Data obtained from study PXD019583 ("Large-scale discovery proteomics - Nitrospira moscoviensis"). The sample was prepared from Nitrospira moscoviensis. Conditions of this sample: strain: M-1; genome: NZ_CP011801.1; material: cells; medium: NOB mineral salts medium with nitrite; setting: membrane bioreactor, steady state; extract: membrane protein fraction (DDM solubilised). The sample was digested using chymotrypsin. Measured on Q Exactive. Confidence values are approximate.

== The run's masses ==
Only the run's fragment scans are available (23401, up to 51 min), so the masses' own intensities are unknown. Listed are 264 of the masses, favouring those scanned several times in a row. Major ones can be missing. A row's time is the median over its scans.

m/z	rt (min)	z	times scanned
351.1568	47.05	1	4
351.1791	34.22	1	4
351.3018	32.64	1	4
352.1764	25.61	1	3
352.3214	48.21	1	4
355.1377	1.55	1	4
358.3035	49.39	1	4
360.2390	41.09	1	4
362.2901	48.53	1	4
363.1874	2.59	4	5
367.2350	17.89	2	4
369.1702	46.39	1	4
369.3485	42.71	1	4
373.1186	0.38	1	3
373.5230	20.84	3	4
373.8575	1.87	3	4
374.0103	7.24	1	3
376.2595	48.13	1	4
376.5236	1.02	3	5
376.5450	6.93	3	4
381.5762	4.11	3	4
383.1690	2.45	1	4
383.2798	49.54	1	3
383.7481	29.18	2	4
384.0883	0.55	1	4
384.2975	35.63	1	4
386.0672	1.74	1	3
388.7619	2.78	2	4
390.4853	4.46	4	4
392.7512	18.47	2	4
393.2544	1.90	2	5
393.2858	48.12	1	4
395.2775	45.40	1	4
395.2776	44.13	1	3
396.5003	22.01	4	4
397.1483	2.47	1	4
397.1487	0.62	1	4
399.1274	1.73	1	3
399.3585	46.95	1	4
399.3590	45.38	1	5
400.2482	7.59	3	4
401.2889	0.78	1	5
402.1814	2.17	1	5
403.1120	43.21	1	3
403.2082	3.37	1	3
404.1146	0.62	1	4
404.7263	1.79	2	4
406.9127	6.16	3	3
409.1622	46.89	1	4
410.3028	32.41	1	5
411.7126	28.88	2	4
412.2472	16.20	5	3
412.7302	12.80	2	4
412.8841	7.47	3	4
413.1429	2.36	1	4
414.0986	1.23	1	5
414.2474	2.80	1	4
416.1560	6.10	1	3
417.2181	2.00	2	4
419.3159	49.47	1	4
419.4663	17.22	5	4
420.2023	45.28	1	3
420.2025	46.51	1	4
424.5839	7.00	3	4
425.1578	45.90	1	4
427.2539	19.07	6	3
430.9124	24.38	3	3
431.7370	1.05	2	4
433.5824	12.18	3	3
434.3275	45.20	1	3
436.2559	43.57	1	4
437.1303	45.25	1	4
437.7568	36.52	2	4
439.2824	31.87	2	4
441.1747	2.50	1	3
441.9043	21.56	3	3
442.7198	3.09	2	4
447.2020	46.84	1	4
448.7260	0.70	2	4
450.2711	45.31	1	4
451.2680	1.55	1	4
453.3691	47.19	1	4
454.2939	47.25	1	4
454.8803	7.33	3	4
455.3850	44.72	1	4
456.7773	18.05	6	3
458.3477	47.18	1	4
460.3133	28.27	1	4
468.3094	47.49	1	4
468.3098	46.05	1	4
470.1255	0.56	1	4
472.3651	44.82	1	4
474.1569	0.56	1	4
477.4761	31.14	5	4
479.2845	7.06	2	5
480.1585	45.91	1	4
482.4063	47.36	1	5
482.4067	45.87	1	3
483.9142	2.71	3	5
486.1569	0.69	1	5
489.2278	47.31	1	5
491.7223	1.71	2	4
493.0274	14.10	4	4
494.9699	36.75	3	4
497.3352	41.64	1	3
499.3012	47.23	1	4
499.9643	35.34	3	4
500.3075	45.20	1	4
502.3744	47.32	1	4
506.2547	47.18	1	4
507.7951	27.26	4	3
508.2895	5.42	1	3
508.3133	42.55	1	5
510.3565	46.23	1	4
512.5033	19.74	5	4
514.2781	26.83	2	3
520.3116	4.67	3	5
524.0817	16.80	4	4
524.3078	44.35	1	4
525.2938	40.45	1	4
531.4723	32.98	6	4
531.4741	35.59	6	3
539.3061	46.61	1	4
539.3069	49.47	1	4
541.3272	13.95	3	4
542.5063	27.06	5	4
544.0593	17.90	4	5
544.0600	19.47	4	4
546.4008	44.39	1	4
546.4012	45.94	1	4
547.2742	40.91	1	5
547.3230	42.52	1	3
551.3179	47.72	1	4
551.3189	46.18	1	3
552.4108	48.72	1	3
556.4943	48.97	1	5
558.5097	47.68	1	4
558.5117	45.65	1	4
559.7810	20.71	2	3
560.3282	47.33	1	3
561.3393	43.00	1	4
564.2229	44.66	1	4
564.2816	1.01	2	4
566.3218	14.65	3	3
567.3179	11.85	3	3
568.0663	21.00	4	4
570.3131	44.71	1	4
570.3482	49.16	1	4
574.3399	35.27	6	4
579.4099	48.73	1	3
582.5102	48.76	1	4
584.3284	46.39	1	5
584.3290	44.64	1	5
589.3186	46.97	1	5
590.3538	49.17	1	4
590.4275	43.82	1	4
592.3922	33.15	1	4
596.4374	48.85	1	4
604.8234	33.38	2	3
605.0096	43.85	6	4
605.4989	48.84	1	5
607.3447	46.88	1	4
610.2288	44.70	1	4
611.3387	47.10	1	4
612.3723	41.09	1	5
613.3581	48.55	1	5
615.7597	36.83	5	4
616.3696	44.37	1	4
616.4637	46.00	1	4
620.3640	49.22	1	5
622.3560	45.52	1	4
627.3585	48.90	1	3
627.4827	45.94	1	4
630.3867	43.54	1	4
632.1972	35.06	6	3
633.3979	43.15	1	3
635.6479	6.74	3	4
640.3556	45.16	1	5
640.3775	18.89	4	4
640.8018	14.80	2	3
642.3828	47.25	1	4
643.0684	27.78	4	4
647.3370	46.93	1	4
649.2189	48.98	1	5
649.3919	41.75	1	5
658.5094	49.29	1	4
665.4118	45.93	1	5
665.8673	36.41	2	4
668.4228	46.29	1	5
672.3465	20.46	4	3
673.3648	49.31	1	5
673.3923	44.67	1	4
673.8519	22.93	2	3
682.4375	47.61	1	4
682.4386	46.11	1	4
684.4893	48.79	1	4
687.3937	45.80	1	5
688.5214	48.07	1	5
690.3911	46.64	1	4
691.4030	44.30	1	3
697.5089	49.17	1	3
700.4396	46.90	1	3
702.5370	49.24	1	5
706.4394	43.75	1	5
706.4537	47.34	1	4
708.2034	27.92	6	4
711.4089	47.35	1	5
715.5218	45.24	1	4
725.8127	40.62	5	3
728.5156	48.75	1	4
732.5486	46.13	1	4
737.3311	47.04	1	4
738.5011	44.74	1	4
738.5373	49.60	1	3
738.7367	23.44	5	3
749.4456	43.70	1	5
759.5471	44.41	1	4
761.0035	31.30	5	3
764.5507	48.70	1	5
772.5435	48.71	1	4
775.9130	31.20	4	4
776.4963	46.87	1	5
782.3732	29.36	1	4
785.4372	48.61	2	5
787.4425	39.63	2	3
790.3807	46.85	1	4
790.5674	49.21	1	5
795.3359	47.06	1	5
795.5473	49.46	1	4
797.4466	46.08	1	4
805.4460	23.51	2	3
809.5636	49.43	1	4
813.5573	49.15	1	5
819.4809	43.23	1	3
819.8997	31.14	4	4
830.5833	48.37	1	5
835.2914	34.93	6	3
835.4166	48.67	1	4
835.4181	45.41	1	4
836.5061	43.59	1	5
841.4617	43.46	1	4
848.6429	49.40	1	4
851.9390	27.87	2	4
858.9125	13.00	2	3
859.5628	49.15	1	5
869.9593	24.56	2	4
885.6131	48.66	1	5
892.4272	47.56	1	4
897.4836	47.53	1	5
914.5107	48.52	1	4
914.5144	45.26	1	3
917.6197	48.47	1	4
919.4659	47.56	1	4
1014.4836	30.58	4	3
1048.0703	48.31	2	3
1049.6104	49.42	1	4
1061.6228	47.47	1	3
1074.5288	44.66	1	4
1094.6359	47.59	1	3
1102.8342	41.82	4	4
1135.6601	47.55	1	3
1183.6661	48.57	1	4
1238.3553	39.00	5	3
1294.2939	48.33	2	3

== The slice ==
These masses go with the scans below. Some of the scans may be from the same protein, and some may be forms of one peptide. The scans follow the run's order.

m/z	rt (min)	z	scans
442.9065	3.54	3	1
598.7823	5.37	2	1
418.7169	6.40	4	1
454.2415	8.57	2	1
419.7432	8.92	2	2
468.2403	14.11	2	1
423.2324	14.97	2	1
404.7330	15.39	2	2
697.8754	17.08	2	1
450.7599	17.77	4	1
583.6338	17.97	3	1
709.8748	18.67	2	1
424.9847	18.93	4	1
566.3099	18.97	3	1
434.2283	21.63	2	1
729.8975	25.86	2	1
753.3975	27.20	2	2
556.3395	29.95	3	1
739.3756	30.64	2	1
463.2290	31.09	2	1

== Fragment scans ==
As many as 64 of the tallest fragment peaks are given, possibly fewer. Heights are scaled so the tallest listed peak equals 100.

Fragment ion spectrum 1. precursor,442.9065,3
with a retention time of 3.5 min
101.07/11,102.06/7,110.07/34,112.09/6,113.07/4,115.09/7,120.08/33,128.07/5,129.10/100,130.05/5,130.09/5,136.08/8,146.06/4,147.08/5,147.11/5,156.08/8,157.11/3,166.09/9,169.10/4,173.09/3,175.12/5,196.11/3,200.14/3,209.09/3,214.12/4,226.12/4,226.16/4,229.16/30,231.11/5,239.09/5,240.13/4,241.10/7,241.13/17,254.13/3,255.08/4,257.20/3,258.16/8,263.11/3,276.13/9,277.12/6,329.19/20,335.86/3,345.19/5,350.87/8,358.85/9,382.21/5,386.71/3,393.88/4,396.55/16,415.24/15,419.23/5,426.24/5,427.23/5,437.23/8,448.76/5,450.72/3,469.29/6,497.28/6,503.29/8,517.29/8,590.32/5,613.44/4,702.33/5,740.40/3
Top candidate: TRPAAKDRHQF (confidence 99%)
Protein: DUF6754 domain-containing protein (NITMOv2_3300, A0A0K2GFG0)
Explained peaks: 101.07 -> imm. Q, 110.07 -> imm. H, 112.09 -> imm. R-NH3, 120.08 -> imm. F, 166.09 -> y1, 240.13 -> PAA internal, 241.13 -> b2-NH3, 258.16 -> b2, 276.13 -> y2-H2O, 277.12 -> y2-NH3, 426.24 -> b4, 437.23 -> precursor-NH3+++, 448.76 -> b8++, 469.29 -> a5, 497.28 -> b5, 517.29 -> b9++, 702.33 -> y5, 740.40 -> b7

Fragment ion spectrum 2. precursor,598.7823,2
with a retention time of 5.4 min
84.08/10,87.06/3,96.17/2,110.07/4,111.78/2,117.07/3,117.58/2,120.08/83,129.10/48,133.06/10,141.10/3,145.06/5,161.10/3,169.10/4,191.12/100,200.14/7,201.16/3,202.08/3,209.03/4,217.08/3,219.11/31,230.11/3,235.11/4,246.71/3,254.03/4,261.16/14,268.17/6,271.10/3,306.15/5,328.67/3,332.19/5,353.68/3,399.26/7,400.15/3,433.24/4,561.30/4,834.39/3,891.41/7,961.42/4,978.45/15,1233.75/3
Top candidate: AFSGGSEQTAKN (confidence 99%)
Protein: Uncharacterized protein (NITMOv2_0186, A0A0K2G6M7)
Explained peaks: 84.08 -> imm. K-NH3, 87.06 -> imm. N, 117.07 -> SG-CO internal, 120.08 -> imm. F, 133.06 -> y1, 145.06 -> SG internal, 191.12 -> a2, 200.14 -> AK internal, 202.08 -> SGG internal, 217.08 -> SE internal, 219.11 -> b2, 230.11 -> QT internal, 235.11 -> FS internal, 261.16 -> y2, 306.15 -> b3, 332.19 -> y3, 433.24 -> y4, 561.30 -> y5, 834.39 -> y8, 891.41 -> y9, 961.42 -> y10-NH3, 978.45 -> y10

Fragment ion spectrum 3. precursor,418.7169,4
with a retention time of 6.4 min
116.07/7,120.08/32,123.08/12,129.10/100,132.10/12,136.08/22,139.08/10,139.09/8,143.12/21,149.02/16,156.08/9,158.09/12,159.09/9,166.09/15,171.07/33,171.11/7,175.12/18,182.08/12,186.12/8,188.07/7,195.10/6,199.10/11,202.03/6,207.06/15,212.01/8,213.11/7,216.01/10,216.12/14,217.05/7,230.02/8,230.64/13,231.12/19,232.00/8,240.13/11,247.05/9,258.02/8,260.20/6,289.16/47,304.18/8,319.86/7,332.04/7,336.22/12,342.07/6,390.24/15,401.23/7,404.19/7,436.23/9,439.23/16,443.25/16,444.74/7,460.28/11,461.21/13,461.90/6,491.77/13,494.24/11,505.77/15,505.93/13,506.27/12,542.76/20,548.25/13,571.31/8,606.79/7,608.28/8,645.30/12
Top candidate: RFRQPGERPSGDGGR (confidence 99%)
Protein: Lipoprotein (NITMOv2_1951, A0A0K2GBP1)
Explained peaks: 120.08 -> imm. F, 158.09 -> y1-NH3, 175.12 -> y1, 230.64 -> b3++, 289.16 -> y3, 304.18 -> b2, 404.19 -> y4, 436.23 -> b7++, 443.25 -> b3-NH3, 460.28 -> b3, 461.21 -> y5, 461.90 -> b12+++, 494.24 -> y10++, 505.77 -> b8-NH3++, 505.93 -> y14+++, 542.76 -> y11++, 548.25 -> y6, 571.31 -> b4-NH3, 606.79 -> y12++, 645.30 -> y7

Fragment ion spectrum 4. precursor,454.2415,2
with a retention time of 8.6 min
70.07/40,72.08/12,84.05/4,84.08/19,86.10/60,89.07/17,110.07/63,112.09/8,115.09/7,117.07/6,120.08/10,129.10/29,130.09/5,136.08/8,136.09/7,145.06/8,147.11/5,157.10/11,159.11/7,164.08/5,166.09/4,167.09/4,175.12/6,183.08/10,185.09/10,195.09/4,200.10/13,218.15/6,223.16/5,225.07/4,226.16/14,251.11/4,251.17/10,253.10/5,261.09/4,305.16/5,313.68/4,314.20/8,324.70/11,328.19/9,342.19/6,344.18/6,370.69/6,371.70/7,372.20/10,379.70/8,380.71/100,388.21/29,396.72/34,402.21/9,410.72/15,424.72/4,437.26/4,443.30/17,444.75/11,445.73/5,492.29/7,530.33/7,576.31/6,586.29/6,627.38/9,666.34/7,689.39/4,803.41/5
Top candidate: SGDRAVRF (confidence 90%)
Protein: Uncharacterized protein (NITMOv2_0186, A0A0K2G6M7)
Explained peaks: 72.08 -> imm. V, 112.09 -> imm. R-NH3, 117.07 -> a2, 120.08 -> imm. F, 145.06 -> b2, 166.09 -> y1, 305.16 -> y2-NH3, 324.70 -> y5++, 371.70 -> b7++, 445.73 -> precursor-NH3++, 492.29 -> y4, 586.29 -> b6

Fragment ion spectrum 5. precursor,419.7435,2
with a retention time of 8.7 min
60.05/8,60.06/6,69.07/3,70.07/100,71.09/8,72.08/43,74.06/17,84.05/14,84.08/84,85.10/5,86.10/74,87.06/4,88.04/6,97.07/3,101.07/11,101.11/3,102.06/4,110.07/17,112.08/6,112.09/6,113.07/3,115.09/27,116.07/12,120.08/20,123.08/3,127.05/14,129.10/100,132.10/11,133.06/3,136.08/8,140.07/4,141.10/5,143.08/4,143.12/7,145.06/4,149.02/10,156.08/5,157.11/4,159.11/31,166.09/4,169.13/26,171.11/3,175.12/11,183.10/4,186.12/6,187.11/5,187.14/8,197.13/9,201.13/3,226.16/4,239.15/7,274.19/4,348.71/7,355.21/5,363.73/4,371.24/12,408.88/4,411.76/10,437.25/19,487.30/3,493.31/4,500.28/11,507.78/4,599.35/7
Top candidate: AAPVEPVR (confidence 99%)
Protein: Uncharacterized protein (NITMOv2_0186, A0A0K2G6M7)
Explained peaks: 70.07 -> imm. P, 72.08 -> imm. V, 84.05 -> imm. E-H2O, 102.06 -> imm. E, 112.09 -> imm. R-NH3, 115.09 -> a2, 143.08 -> b2, 157.11 -> y1-H2O, 175.12 -> y1, 274.19 -> y2, 348.71 -> y6++, 371.24 -> y3, 500.28 -> y4, 599.35 -> y5

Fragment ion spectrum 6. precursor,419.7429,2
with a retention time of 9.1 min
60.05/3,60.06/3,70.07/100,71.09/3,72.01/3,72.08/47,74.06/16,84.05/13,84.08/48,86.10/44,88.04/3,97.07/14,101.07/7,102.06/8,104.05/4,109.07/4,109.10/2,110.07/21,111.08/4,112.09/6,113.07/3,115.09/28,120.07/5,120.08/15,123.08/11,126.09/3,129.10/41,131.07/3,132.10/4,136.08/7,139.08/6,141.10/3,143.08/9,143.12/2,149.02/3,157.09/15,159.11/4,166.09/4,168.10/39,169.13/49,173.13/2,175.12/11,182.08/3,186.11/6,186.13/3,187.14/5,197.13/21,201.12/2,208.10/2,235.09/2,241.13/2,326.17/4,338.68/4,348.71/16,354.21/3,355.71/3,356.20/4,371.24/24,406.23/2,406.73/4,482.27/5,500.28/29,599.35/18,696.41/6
The same precursor as scan 5 and at about the same time. Shared peaks include scan 5's b2, y1, y3, y4, y5 and y6++.
Top candidate: AAPVEPVR (confidence 99%)
Protein: Uncharacterized protein (NITMOv2_0186, A0A0K2G6M7)
Explained peaks: 70.07 -> imm. P, 72.08 -> imm. V, 84.05 -> imm. E-H2O, 102.06 -> imm. E, 112.09 -> imm. R-NH3, 115.09 -> a2, 143.08 -> b2, 175.12 -> y1, 326.17 -> PVE internal, 348.71 -> y6++, 354.21 -> y3-NH3, 371.24 -> y3, 482.27 -> y4-H2O, 500.28 -> y4, 599.35 -> y5, 696.41 -> y6

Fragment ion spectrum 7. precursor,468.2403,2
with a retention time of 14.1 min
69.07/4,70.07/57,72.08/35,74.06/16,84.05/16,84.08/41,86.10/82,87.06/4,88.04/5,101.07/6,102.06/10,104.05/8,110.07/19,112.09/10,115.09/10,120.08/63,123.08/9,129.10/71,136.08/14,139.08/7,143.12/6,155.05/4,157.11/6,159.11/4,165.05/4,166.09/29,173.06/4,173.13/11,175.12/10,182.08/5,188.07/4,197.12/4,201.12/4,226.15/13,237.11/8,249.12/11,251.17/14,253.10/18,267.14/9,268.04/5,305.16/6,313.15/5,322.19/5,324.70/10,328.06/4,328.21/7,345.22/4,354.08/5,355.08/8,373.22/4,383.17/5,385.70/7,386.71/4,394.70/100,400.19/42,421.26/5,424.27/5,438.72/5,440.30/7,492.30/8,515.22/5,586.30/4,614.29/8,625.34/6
Against scan 4, the neutral mass is about 28.00 Da heavier. Shared peaks include scan 4's y1, y4 and y5++. Moved by the same mass, divided by the ion's charge: that scan's b2 to 173.06, b6 to 614.29, b7++ to 385.70.
Top candidate: (fo)-SGDRAVRF (confidence 70%)
Protein: Uncharacterized protein (NITMOv2_0186, A0A0K2G6M7), if the peptide is right
Explained peaks: 72.08 -> imm. V, 88.04 -> a1, 112.09 -> imm. R-NH3, 120.08 -> imm. F, 155.05 -> b2-H2O, 166.09 -> y1, 173.06 -> b2, 305.16 -> y2-NH3, 322.19 -> y2, 324.70 -> y5++, 385.70 -> b7++, 400.19 -> GDRA internal, 421.26 -> y3, 492.30 -> y4, 515.22 -> b5, 586.30 -> a6, 614.29 -> b6

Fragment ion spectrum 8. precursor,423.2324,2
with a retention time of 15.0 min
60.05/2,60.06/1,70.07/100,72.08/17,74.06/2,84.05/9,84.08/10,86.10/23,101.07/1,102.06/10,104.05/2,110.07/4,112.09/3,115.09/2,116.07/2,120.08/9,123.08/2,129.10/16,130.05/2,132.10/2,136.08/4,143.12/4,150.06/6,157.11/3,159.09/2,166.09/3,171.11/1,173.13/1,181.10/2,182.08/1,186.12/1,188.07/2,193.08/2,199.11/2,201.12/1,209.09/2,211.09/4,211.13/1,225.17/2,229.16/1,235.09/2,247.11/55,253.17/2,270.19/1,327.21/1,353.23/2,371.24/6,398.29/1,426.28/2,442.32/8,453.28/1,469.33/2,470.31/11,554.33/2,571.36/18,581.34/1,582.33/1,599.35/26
Top candidate: no peptide assigned

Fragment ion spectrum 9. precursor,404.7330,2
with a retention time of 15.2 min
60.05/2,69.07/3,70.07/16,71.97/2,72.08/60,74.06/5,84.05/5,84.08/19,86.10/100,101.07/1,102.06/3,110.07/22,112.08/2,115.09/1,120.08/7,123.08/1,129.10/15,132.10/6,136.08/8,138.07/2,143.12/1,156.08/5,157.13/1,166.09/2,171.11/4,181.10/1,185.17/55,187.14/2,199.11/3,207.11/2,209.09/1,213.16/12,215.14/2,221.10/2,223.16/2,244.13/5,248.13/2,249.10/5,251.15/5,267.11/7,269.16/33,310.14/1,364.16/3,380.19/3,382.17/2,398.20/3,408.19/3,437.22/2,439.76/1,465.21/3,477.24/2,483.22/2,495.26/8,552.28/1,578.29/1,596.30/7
Top candidate: VITPEHL (confidence 85%)
Protein: Uncharacterized protein (NITMOv2_0186, A0A0K2G6M7)
Explained peaks: 70.07 -> imm. P, 72.08 -> imm. V, 74.06 -> imm. T, 84.05 -> imm. E-H2O, 86.10 -> imm. L/I, 102.06 -> imm. E, 110.07 -> imm. H, 132.10 -> y1, 171.11 -> TP-CO internal, 181.10 -> TP-H2O internal, 185.17 -> a2, 187.14 -> IT-CO internal, 199.11 -> TP internal, 213.16 -> b2, 215.14 -> IT internal, 248.13 -> y4++, 249.10 -> EH-H2O internal, 251.15 -> y2-H2O, 267.11 -> EH internal, 269.16 -> y2, 364.16 -> PEH internal, 380.19 -> y3-H2O, 398.20 -> y3, 465.21 -> TPEH internal, 477.24 -> y4-H2O, 495.26 -> y4, 578.29 -> y5-H2O, 596.30 -> y5

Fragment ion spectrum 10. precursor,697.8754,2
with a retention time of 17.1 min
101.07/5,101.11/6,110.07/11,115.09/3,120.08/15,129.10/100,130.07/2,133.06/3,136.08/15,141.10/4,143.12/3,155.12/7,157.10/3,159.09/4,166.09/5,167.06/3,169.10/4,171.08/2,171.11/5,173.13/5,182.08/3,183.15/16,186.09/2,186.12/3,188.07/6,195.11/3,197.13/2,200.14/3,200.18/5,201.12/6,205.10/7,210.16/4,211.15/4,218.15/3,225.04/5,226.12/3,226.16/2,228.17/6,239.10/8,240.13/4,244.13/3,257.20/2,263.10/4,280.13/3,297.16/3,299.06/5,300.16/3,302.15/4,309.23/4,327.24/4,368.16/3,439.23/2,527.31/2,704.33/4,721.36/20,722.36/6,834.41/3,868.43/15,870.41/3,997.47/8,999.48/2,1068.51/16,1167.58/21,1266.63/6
Top candidate: KVVAEFPANTRY (confidence 99%)
Protein: DUF6754 domain-containing protein (NITMOv2_3300, A0A0K2GFG0)
Explained peaks: 101.11 -> a1, 120.08 -> imm. F, 136.08 -> imm. Y, 182.08 -> y1, 200.18 -> a2, 210.16 -> b2-H2O, 211.15 -> b2-NH3, 228.17 -> b2, 300.16 -> VAE internal, 309.23 -> b3-H2O, 327.24 -> b3, 439.23 -> y3, 527.31 -> b5, 704.33 -> y6-NH3, 721.36 -> y6, 868.43 -> y7, 997.47 -> y8, 1068.51 -> y9, 1167.58 -> y10

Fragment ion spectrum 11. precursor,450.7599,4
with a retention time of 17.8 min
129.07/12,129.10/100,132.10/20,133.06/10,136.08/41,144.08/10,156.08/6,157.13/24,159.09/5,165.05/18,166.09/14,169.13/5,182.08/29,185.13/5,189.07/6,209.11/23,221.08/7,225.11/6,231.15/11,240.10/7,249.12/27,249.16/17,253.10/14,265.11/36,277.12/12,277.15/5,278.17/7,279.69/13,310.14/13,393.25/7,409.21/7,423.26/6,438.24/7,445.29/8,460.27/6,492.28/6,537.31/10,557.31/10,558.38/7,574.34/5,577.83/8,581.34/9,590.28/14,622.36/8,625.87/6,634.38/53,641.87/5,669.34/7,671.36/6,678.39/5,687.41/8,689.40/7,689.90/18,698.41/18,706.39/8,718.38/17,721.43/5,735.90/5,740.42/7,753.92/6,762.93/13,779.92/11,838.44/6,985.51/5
Top candidate: KFEQPVRIDEARKAL (confidence 90%)
Protein: Protein-export membrane protein SecF (secF, A0A0K2GGR1)
Explained peaks: 132.10 -> y1, 185.13 -> y2-H2O, 279.69 -> y5++, 423.26 -> y11+++, 557.31 -> b9++, 558.38 -> y5, 581.34 -> PVRID internal, 625.87 -> y11-NH3++, 634.38 -> y11++, 687.41 -> y6, 689.40 -> y12-H2O++, 689.90 -> y12-NH3++, 698.41 -> y12++, 753.92 -> y13-H2O++, 762.93 -> y13++

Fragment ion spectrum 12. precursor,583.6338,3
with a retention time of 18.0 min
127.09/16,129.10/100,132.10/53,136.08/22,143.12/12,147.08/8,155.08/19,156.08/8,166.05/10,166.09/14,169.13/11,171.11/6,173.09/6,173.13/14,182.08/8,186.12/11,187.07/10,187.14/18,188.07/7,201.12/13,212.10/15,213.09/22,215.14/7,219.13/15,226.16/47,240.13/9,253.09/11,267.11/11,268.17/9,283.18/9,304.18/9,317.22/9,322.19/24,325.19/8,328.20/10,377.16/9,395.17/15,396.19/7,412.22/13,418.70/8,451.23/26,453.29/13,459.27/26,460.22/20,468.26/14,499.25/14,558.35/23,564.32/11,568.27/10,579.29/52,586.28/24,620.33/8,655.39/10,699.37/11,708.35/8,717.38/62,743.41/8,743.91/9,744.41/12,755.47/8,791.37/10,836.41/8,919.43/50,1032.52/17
Top candidate: ALHEQPDAGLPKGESSL (confidence 99%)
Protein: TRAM domain-containing protein (NITMOv2_3471, A0A0K2GFY0)
Explained peaks: 132.10 -> y1, 201.12 -> y2-H2O, 219.13 -> y2, 268.17 -> GLP internal, 283.18 -> PKG internal, 304.18 -> b3-H2O, 322.19 -> b3, 377.16 -> HEQ-H2O internal, 395.17 -> HEQ internal, 396.19 -> b7++, 412.22 -> PKGE internal, 451.23 -> b4, 460.22 -> b9++, 499.25 -> PKGES internal, 579.29 -> b5, 586.28 -> PKGESS internal, 620.33 -> y6, 699.37 -> y7-H2O, 717.38 -> y7, 791.37 -> b7, 919.43 -> b9, 1032.52 -> b10

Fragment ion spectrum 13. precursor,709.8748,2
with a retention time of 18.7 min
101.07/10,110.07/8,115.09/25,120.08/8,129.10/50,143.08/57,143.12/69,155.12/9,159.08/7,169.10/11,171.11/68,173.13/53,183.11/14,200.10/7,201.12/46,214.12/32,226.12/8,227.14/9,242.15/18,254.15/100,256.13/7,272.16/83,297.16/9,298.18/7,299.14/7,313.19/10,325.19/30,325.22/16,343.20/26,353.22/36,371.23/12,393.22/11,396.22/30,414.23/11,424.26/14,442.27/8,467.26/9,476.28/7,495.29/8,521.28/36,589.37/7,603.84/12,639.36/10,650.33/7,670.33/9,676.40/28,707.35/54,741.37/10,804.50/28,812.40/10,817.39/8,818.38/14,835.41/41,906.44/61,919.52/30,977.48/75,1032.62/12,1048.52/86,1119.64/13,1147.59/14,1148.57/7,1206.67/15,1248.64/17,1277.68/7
Top candidate: AVTVAAAQGEQRAF (confidence 99%)
Protein: DUF6754 domain-containing protein (NITMOv2_3300, A0A0K2GFG0)
Explained peaks: 101.07 -> imm. Q, 115.09 -> AA-CO internal, 120.08 -> imm. F, 143.08 -> AA internal, 143.12 -> a2, 171.11 -> b2, 173.13 -> VT-CO internal, 183.11 -> VT-H2O internal, 200.10 -> AQ internal, 201.12 -> VT internal, 214.12 -> AAA internal, 242.15 -> VAA internal, 254.15 -> b3-H2O, 272.16 -> b3, 313.19 -> VAAA internal, 343.20 -> TVAA internal, 353.22 -> b4-H2O, 371.23 -> b4, 393.22 -> y3, 424.26 -> b5-H2O, 442.27 -> b5, 495.29 -> b6-H2O, 521.28 -> y4, 650.33 -> y5, 707.35 -> y6, 818.38 -> y7-NH3, 835.41 -> y7, 906.44 -> y8, 977.48 -> y9, 1048.52 -> y10, 1147.59 -> y11, 1248.64 -> y12

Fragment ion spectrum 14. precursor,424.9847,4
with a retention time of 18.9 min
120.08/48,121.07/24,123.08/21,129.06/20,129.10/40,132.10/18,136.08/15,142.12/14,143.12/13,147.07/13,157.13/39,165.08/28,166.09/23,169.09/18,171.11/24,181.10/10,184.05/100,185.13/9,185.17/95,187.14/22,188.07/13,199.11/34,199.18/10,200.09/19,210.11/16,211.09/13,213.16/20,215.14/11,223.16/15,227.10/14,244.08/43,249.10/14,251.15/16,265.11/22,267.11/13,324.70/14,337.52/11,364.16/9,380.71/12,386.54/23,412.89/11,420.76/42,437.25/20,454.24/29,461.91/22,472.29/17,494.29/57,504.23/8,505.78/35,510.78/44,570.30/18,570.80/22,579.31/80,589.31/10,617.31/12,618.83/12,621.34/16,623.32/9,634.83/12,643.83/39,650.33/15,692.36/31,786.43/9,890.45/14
Top candidate: VITPEHLSGDRAVRF (confidence 99%)
Protein: Uncharacterized protein (NITMOv2_0186, A0A0K2G6M7)
Explained peaks: 120.08 -> imm. F, 166.09 -> y1, 185.17 -> a2, 213.16 -> b2, 324.70 -> y5++, 364.16 -> PEH internal, 386.54 -> y10+++, 454.24 -> y8++, 461.91 -> y12+++, 510.78 -> y9++, 570.80 -> y10-NH3++, 579.31 -> y10++, 634.83 -> y11-H2O++, 643.83 -> y11++, 692.36 -> y12++, 890.45 -> y8-NH3

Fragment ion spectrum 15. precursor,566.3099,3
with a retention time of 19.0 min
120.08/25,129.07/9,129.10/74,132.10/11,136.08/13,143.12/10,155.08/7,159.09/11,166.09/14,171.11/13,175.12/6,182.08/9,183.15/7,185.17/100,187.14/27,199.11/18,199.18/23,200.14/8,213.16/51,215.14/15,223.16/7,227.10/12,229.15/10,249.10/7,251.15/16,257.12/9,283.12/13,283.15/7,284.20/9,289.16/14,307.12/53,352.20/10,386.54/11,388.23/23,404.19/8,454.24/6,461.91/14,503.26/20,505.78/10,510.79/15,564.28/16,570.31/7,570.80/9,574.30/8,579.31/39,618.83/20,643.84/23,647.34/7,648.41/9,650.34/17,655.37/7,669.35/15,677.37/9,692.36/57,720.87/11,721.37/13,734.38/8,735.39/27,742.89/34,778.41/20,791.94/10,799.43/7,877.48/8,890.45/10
Same neutral mass as scan 14, at another charge and at about the same time. Shared peaks include scan 14's b2, y1, y8++, y9++, y10++, y11++, y12++ and y12+++.
Top candidate: VITPEHLSGDRAVRF (confidence 99%)
Protein: Uncharacterized protein (NITMOv2_0186, A0A0K2G6M7)
Explained peaks: 120.08 -> imm. F, 166.09 -> y1, 185.17 -> a2, 213.16 -> b2, 454.24 -> y8++, 461.91 -> y12+++, 510.79 -> y9++, 564.28 -> PEHLS internal, 570.31 -> y10-H2O++, 570.80 -> y10-NH3++, 579.31 -> y10++, 643.84 -> y11++, 677.37 -> b6, 692.36 -> y12++, 734.38 -> y13-NH3++, 742.89 -> y13++, 799.43 -> y14++, 877.48 -> b8, 890.45 -> y8-NH3

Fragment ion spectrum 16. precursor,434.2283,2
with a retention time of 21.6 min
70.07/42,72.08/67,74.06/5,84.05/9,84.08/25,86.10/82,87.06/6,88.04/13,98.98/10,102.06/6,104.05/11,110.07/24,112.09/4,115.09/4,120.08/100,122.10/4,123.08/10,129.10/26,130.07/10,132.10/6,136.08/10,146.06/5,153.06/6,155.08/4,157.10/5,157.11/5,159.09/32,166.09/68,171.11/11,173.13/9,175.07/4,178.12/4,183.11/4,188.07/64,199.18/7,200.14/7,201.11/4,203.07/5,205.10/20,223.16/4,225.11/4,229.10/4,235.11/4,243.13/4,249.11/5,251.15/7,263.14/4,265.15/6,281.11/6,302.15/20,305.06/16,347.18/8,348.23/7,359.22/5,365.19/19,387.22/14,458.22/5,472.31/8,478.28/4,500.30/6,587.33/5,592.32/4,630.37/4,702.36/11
Top candidate: RMVISDF (confidence 35%)
Protein: Lipoprotein (NITMOv2_1951, A0A0K2GBP1), if the peptide is right
Explained peaks: 72.08 -> imm. V, 86.10 -> imm. L/I, 88.04 -> imm. D, 104.05 -> imm. M, 112.09 -> imm. R-NH3, 120.08 -> imm. F, 166.09 -> y1, 175.07 -> SD-CO internal, 203.07 -> SD internal, 281.11 -> y2, 359.22 -> a3, 387.22 -> b3, 472.31 -> a4, 500.30 -> b4, 587.33 -> b5, 702.36 -> b6

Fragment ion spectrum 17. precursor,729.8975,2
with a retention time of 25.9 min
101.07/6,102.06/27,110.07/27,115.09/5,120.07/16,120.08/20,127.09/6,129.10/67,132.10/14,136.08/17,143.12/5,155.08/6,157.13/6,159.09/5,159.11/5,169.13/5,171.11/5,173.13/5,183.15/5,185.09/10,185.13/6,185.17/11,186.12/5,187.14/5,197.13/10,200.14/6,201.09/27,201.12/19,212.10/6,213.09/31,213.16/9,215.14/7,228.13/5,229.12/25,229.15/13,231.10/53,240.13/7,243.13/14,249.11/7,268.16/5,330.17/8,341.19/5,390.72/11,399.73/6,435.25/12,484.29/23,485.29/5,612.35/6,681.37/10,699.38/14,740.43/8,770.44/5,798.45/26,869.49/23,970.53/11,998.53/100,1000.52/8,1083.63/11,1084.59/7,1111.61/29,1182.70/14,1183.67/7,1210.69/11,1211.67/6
Top candidate: RVLDQSVAEIVET (confidence 99%)
Protein: Small ribosomal subunit protein uS10 (rpsJ, A0A0K2G9K4)
Explained peaks: 101.07 -> imm. Q, 102.06 -> y1-H2O, 120.07 -> y1, 143.12 -> VA-CO internal, 171.11 -> VA internal, 185.17 -> VL-CO internal, 201.09 -> AE internal, 201.12 -> LD-CO internal, 213.16 -> VL internal, 215.14 -> EI-CO internal, 229.12 -> LD internal, 231.10 -> y2-H2O, 243.13 -> EI internal, 249.11 -> y2, 330.17 -> y3-H2O, 341.19 -> b6-H2O++, 390.72 -> b7-H2O++, 399.73 -> b7++, 435.25 -> b8++, 484.29 -> b4, 612.35 -> b5, 681.37 -> b6-H2O, 699.38 -> b6, 798.45 -> b7, 869.49 -> b8, 970.53 -> a9, 998.53 -> b9, 1083.63 -> a10, 1111.61 -> b10, 1210.69 -> b11

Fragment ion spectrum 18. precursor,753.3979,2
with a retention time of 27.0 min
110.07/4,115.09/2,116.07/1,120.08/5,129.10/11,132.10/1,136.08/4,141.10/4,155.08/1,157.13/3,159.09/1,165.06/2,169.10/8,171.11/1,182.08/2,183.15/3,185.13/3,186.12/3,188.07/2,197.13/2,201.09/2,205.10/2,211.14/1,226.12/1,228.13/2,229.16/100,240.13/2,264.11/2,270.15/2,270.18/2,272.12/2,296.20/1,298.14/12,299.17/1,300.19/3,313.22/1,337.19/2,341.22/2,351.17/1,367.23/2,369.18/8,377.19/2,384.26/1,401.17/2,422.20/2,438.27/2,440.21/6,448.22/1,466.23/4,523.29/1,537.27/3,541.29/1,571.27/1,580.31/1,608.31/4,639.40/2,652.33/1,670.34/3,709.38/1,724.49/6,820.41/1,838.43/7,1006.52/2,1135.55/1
Top candidate: LGVAAEEPAPAEAAPL (confidence 99%)
Protein: Uncharacterized protein (NITMOv2_0186, A0A0K2G6M7)
Explained peaks: 132.10 -> y1, 141.10 -> PA-CO internal, 169.10 -> PA internal, 171.11 -> b2, 201.09 -> AE internal, 211.14 -> y2-H2O, 228.13 -> GVA internal, 229.16 -> y2, 240.13 -> APA internal, 270.18 -> b3, 272.12 -> AAE internal, 298.14 -> EPA internal, 299.17 -> GVAA internal, 300.19 -> y3, 313.22 -> a4, 337.19 -> PAPA internal, 341.22 -> b4, 369.18 -> APAE internal, 401.17 -> AAEE internal, 440.21 -> PAEAA internal, 466.23 -> PAPAE internal, 523.29 -> b6-H2O, 537.27 -> PAPAEA internal, 541.29 -> b6, 652.33 -> b7-H2O, 670.34 -> b7, 838.43 -> b9, 1006.52 -> b11

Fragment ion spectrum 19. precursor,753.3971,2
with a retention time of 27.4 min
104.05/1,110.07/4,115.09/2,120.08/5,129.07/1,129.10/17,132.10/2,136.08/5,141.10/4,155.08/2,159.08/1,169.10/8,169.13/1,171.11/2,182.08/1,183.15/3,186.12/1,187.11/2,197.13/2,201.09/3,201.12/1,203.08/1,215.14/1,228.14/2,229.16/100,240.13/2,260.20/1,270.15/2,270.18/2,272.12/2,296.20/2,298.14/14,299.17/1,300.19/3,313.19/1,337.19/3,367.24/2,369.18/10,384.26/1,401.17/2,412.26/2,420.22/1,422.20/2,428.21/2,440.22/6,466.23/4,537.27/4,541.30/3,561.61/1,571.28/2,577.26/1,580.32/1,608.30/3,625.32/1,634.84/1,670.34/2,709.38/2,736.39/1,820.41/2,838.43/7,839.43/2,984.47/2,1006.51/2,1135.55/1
Same precursor as scan 18 and at about the same time. Shared peaks include scan 18's b2, b3, b6, b7, b9, y1, y2 and y3.
Top candidate: LGVAAEEPAPAEAAPL (confidence 99%)
Protein: Uncharacterized protein (NITMOv2_0186, A0A0K2G6M7)
Explained peaks: 132.10 -> y1, 141.10 -> PA-CO internal, 169.10 -> PA internal, 171.11 -> b2, 201.09 -> AE internal, 228.14 -> GVA internal, 229.16 -> y2, 240.13 -> APA internal, 270.18 -> b3, 272.12 -> AAE internal, 298.14 -> EPA internal, 299.17 -> GVAA internal, 300.19 -> y3, 337.19 -> PAPA internal, 369.18 -> APAE internal, 384.26 -> a5, 401.17 -> AAEE internal, 412.26 -> b5, 440.22 -> PAEAA internal, 466.23 -> PAPAE internal, 537.27 -> PAPAEA internal, 541.30 -> b6, 670.34 -> b7, 820.41 -> b9-H2O, 838.43 -> b9

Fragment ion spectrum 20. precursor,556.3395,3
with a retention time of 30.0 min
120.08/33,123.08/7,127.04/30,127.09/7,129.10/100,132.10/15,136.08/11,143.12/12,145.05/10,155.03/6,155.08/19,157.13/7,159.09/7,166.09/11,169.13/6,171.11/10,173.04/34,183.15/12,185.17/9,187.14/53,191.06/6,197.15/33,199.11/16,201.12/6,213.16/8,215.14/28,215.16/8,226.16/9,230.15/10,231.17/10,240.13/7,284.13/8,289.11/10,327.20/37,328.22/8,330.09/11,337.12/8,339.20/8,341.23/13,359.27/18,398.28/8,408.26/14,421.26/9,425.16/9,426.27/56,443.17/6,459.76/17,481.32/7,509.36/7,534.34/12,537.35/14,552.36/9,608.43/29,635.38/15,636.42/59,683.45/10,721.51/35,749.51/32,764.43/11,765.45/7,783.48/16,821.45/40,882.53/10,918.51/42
Top candidate: ALRPVVLPGETIRVF (confidence 99%)
Protein: TRAM domain-containing protein (NITMOv2_3471, A0A0K2GFY0)
Explained peaks: 120.08 -> imm. F, 157.13 -> a2, 166.09 -> y1, 284.13 -> PGE internal, 341.23 -> b3, 421.26 -> y3, 459.76 -> y8++, 509.36 -> a5, 534.34 -> y4, 537.35 -> b5, 608.43 -> a6, 636.42 -> b6, 721.51 -> a7, 749.51 -> b7, 764.43 -> y6, 821.45 -> y7, 918.51 -> y8

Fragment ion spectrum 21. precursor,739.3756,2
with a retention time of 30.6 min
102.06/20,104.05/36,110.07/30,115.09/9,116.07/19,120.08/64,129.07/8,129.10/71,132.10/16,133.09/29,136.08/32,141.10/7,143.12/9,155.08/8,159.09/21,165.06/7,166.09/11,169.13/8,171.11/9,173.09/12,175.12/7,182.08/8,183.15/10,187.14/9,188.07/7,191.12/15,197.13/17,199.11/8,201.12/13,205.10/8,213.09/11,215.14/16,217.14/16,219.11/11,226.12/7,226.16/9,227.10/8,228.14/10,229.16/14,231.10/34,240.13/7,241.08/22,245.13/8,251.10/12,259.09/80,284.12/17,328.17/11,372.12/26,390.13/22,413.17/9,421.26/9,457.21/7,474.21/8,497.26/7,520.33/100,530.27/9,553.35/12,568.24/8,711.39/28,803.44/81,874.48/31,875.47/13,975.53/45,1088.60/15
Top candidate: EEMLTAPADVRVF (confidence 99%)
Protein: DUF6754 domain-containing protein (NITMOv2_3300, A0A0K2GFG0)
Explained peaks: 102.06 -> a1, 104.05 -> imm. M, 120.08 -> imm. F, 155.08 -> TA-H2O internal, 166.09 -> y1, 173.09 -> TA internal, 187.14 -> LT-CO internal, 197.13 -> LT-H2O internal, 215.14 -> LT internal, 217.14 -> ML-CO internal, 231.10 -> a2, 240.13 -> APA internal, 241.08 -> b2-H2O, 245.13 -> ML internal, 259.09 -> b2, 284.12 -> PAD internal, 372.12 -> b3-H2O, 390.13 -> b3, 421.26 -> y3, 520.33 -> y4, 803.44 -> y7, 874.48 -> y8, 975.53 -> y9, 1088.60 -> y10

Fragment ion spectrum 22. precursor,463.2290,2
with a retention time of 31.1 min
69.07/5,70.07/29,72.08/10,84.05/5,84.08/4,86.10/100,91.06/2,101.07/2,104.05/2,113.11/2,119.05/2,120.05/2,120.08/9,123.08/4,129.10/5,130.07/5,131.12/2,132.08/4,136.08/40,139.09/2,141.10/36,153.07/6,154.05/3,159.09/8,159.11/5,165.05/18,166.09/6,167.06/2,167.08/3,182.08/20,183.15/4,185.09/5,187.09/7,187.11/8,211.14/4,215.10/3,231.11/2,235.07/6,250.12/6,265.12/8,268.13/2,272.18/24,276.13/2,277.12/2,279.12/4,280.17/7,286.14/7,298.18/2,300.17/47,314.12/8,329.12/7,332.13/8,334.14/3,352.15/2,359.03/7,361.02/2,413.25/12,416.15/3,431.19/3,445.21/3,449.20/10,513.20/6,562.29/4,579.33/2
Top candidate: IWIPSM(ox)Y (confidence 99%)
Protein: Uncharacterized protein (NITMOv2_0186, A0A0K2G6M7)
Explained peaks: 70.07 -> imm. P, 86.10 -> imm. L/I, 104.05 -> imm. M, 136.08 -> imm. Y, 159.09 -> imm. W, 167.08 -> PS-H2O internal, 182.08 -> y1, 183.15 -> IP-CO internal, 185.09 -> PS internal, 211.14 -> IP internal, 235.07 -> SM(ox) internal, 265.12 -> y2-CH4SO, 272.18 -> a2, 300.17 -> b2, 314.12 -> PSM(ox)-H2O internal, 329.12 -> y2, 332.13 -> PSM(ox) internal, 352.15 -> y3-CH4SO, 413.25 -> b3, 416.15 -> y3, 445.21 -> IPSM(ox) internal, 449.20 -> y4-CH4SO, 513.20 -> y4, 562.29 -> y5-CH4SO, 579.33 -> b5-H2O

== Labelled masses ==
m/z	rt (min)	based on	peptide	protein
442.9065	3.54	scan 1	TRPAAKDRHQF	DUF6754 domain-containing protein (A0A0K2GFG0)
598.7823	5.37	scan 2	AFSGGSEQTAKN	Uncharacterized protein (A0A0K2G6M7)
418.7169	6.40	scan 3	RFRQPGERPSGDGGR	Lipoprotein (A0A0K2GBP1)
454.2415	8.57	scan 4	SGDRAVRF	Uncharacterized protein (A0A0K2G6M7)
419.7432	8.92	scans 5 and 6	AAPVEPVR	Uncharacterized protein (A0A0K2G6M7)
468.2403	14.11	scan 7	(fo)-SGDRAVRF (uncertain)	Uncharacterized protein (A0A0K2G6M7), if the peptide is right
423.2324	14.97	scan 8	unassigned	-
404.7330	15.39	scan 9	VITPEHL	Uncharacterized protein (A0A0K2G6M7)
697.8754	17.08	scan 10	KVVAEFPANTRY	DUF6754 domain-containing protein (A0A0K2GFG0)
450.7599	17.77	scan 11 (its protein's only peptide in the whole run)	KFEQPVRIDEARKAL	secF (rests on one peptide)
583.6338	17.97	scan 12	ALHEQPDAGLPKGESSL	TRAM domain-containing protein (A0A0K2GFY0)
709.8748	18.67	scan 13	AVTVAAAQGEQRAF	DUF6754 domain-containing protein (A0A0K2GFG0)
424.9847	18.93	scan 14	VITPEHLSGDRAVRF	Uncharacterized protein (A0A0K2G6M7)
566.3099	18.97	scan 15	VITPEHLSGDRAVRF	Uncharacterized protein (A0A0K2G6M7)
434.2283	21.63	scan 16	RMVISDF (only a guess)	Lipoprotein (A0A0K2GBP1), if the peptide is right
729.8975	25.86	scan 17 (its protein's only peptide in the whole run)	RVLDQSVAEIVET	rpsJ (rests on one peptide)
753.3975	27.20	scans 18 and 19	LGVAAEEPAPAEAAPL	Uncharacterized protein (A0A0K2G6M7)
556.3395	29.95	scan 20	ALRPVVLPGETIRVF	TRAM domain-containing protein (A0A0K2GFY0)
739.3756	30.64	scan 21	EEMLTAPADVRVF	DUF6754 domain-containing protein (A0A0K2GFG0)
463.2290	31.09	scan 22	IWIPSM(ox)Y	Uncharacterized protein (A0A0K2G6M7)

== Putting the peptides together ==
- Scans 1, 10, 13 and 21: 4 peptides of DUF6754 domain-containing protein (NITMOv2_3300, A0A0K2GFG0). These scans cover residues 24-36, 78-89, 99-109 and 126-139 of its 413 residues.
- Scans 2, 4, 5, 6, 9, 14, 15, 18, 19 and 22: 7 peptides of Uncharacterized protein (NITMOv2_0186, A0A0K2G6M7). These scans cover residues 79-97 and 101-139 of its 139 residues. Scan 7 may belong here too.
- Scans 12 and 20: 2 peptides of TRAM domain-containing protein (NITMOv2_3471, A0A0K2GFY0). These scans cover residues 119-135 and 259-273 of its 341 residues.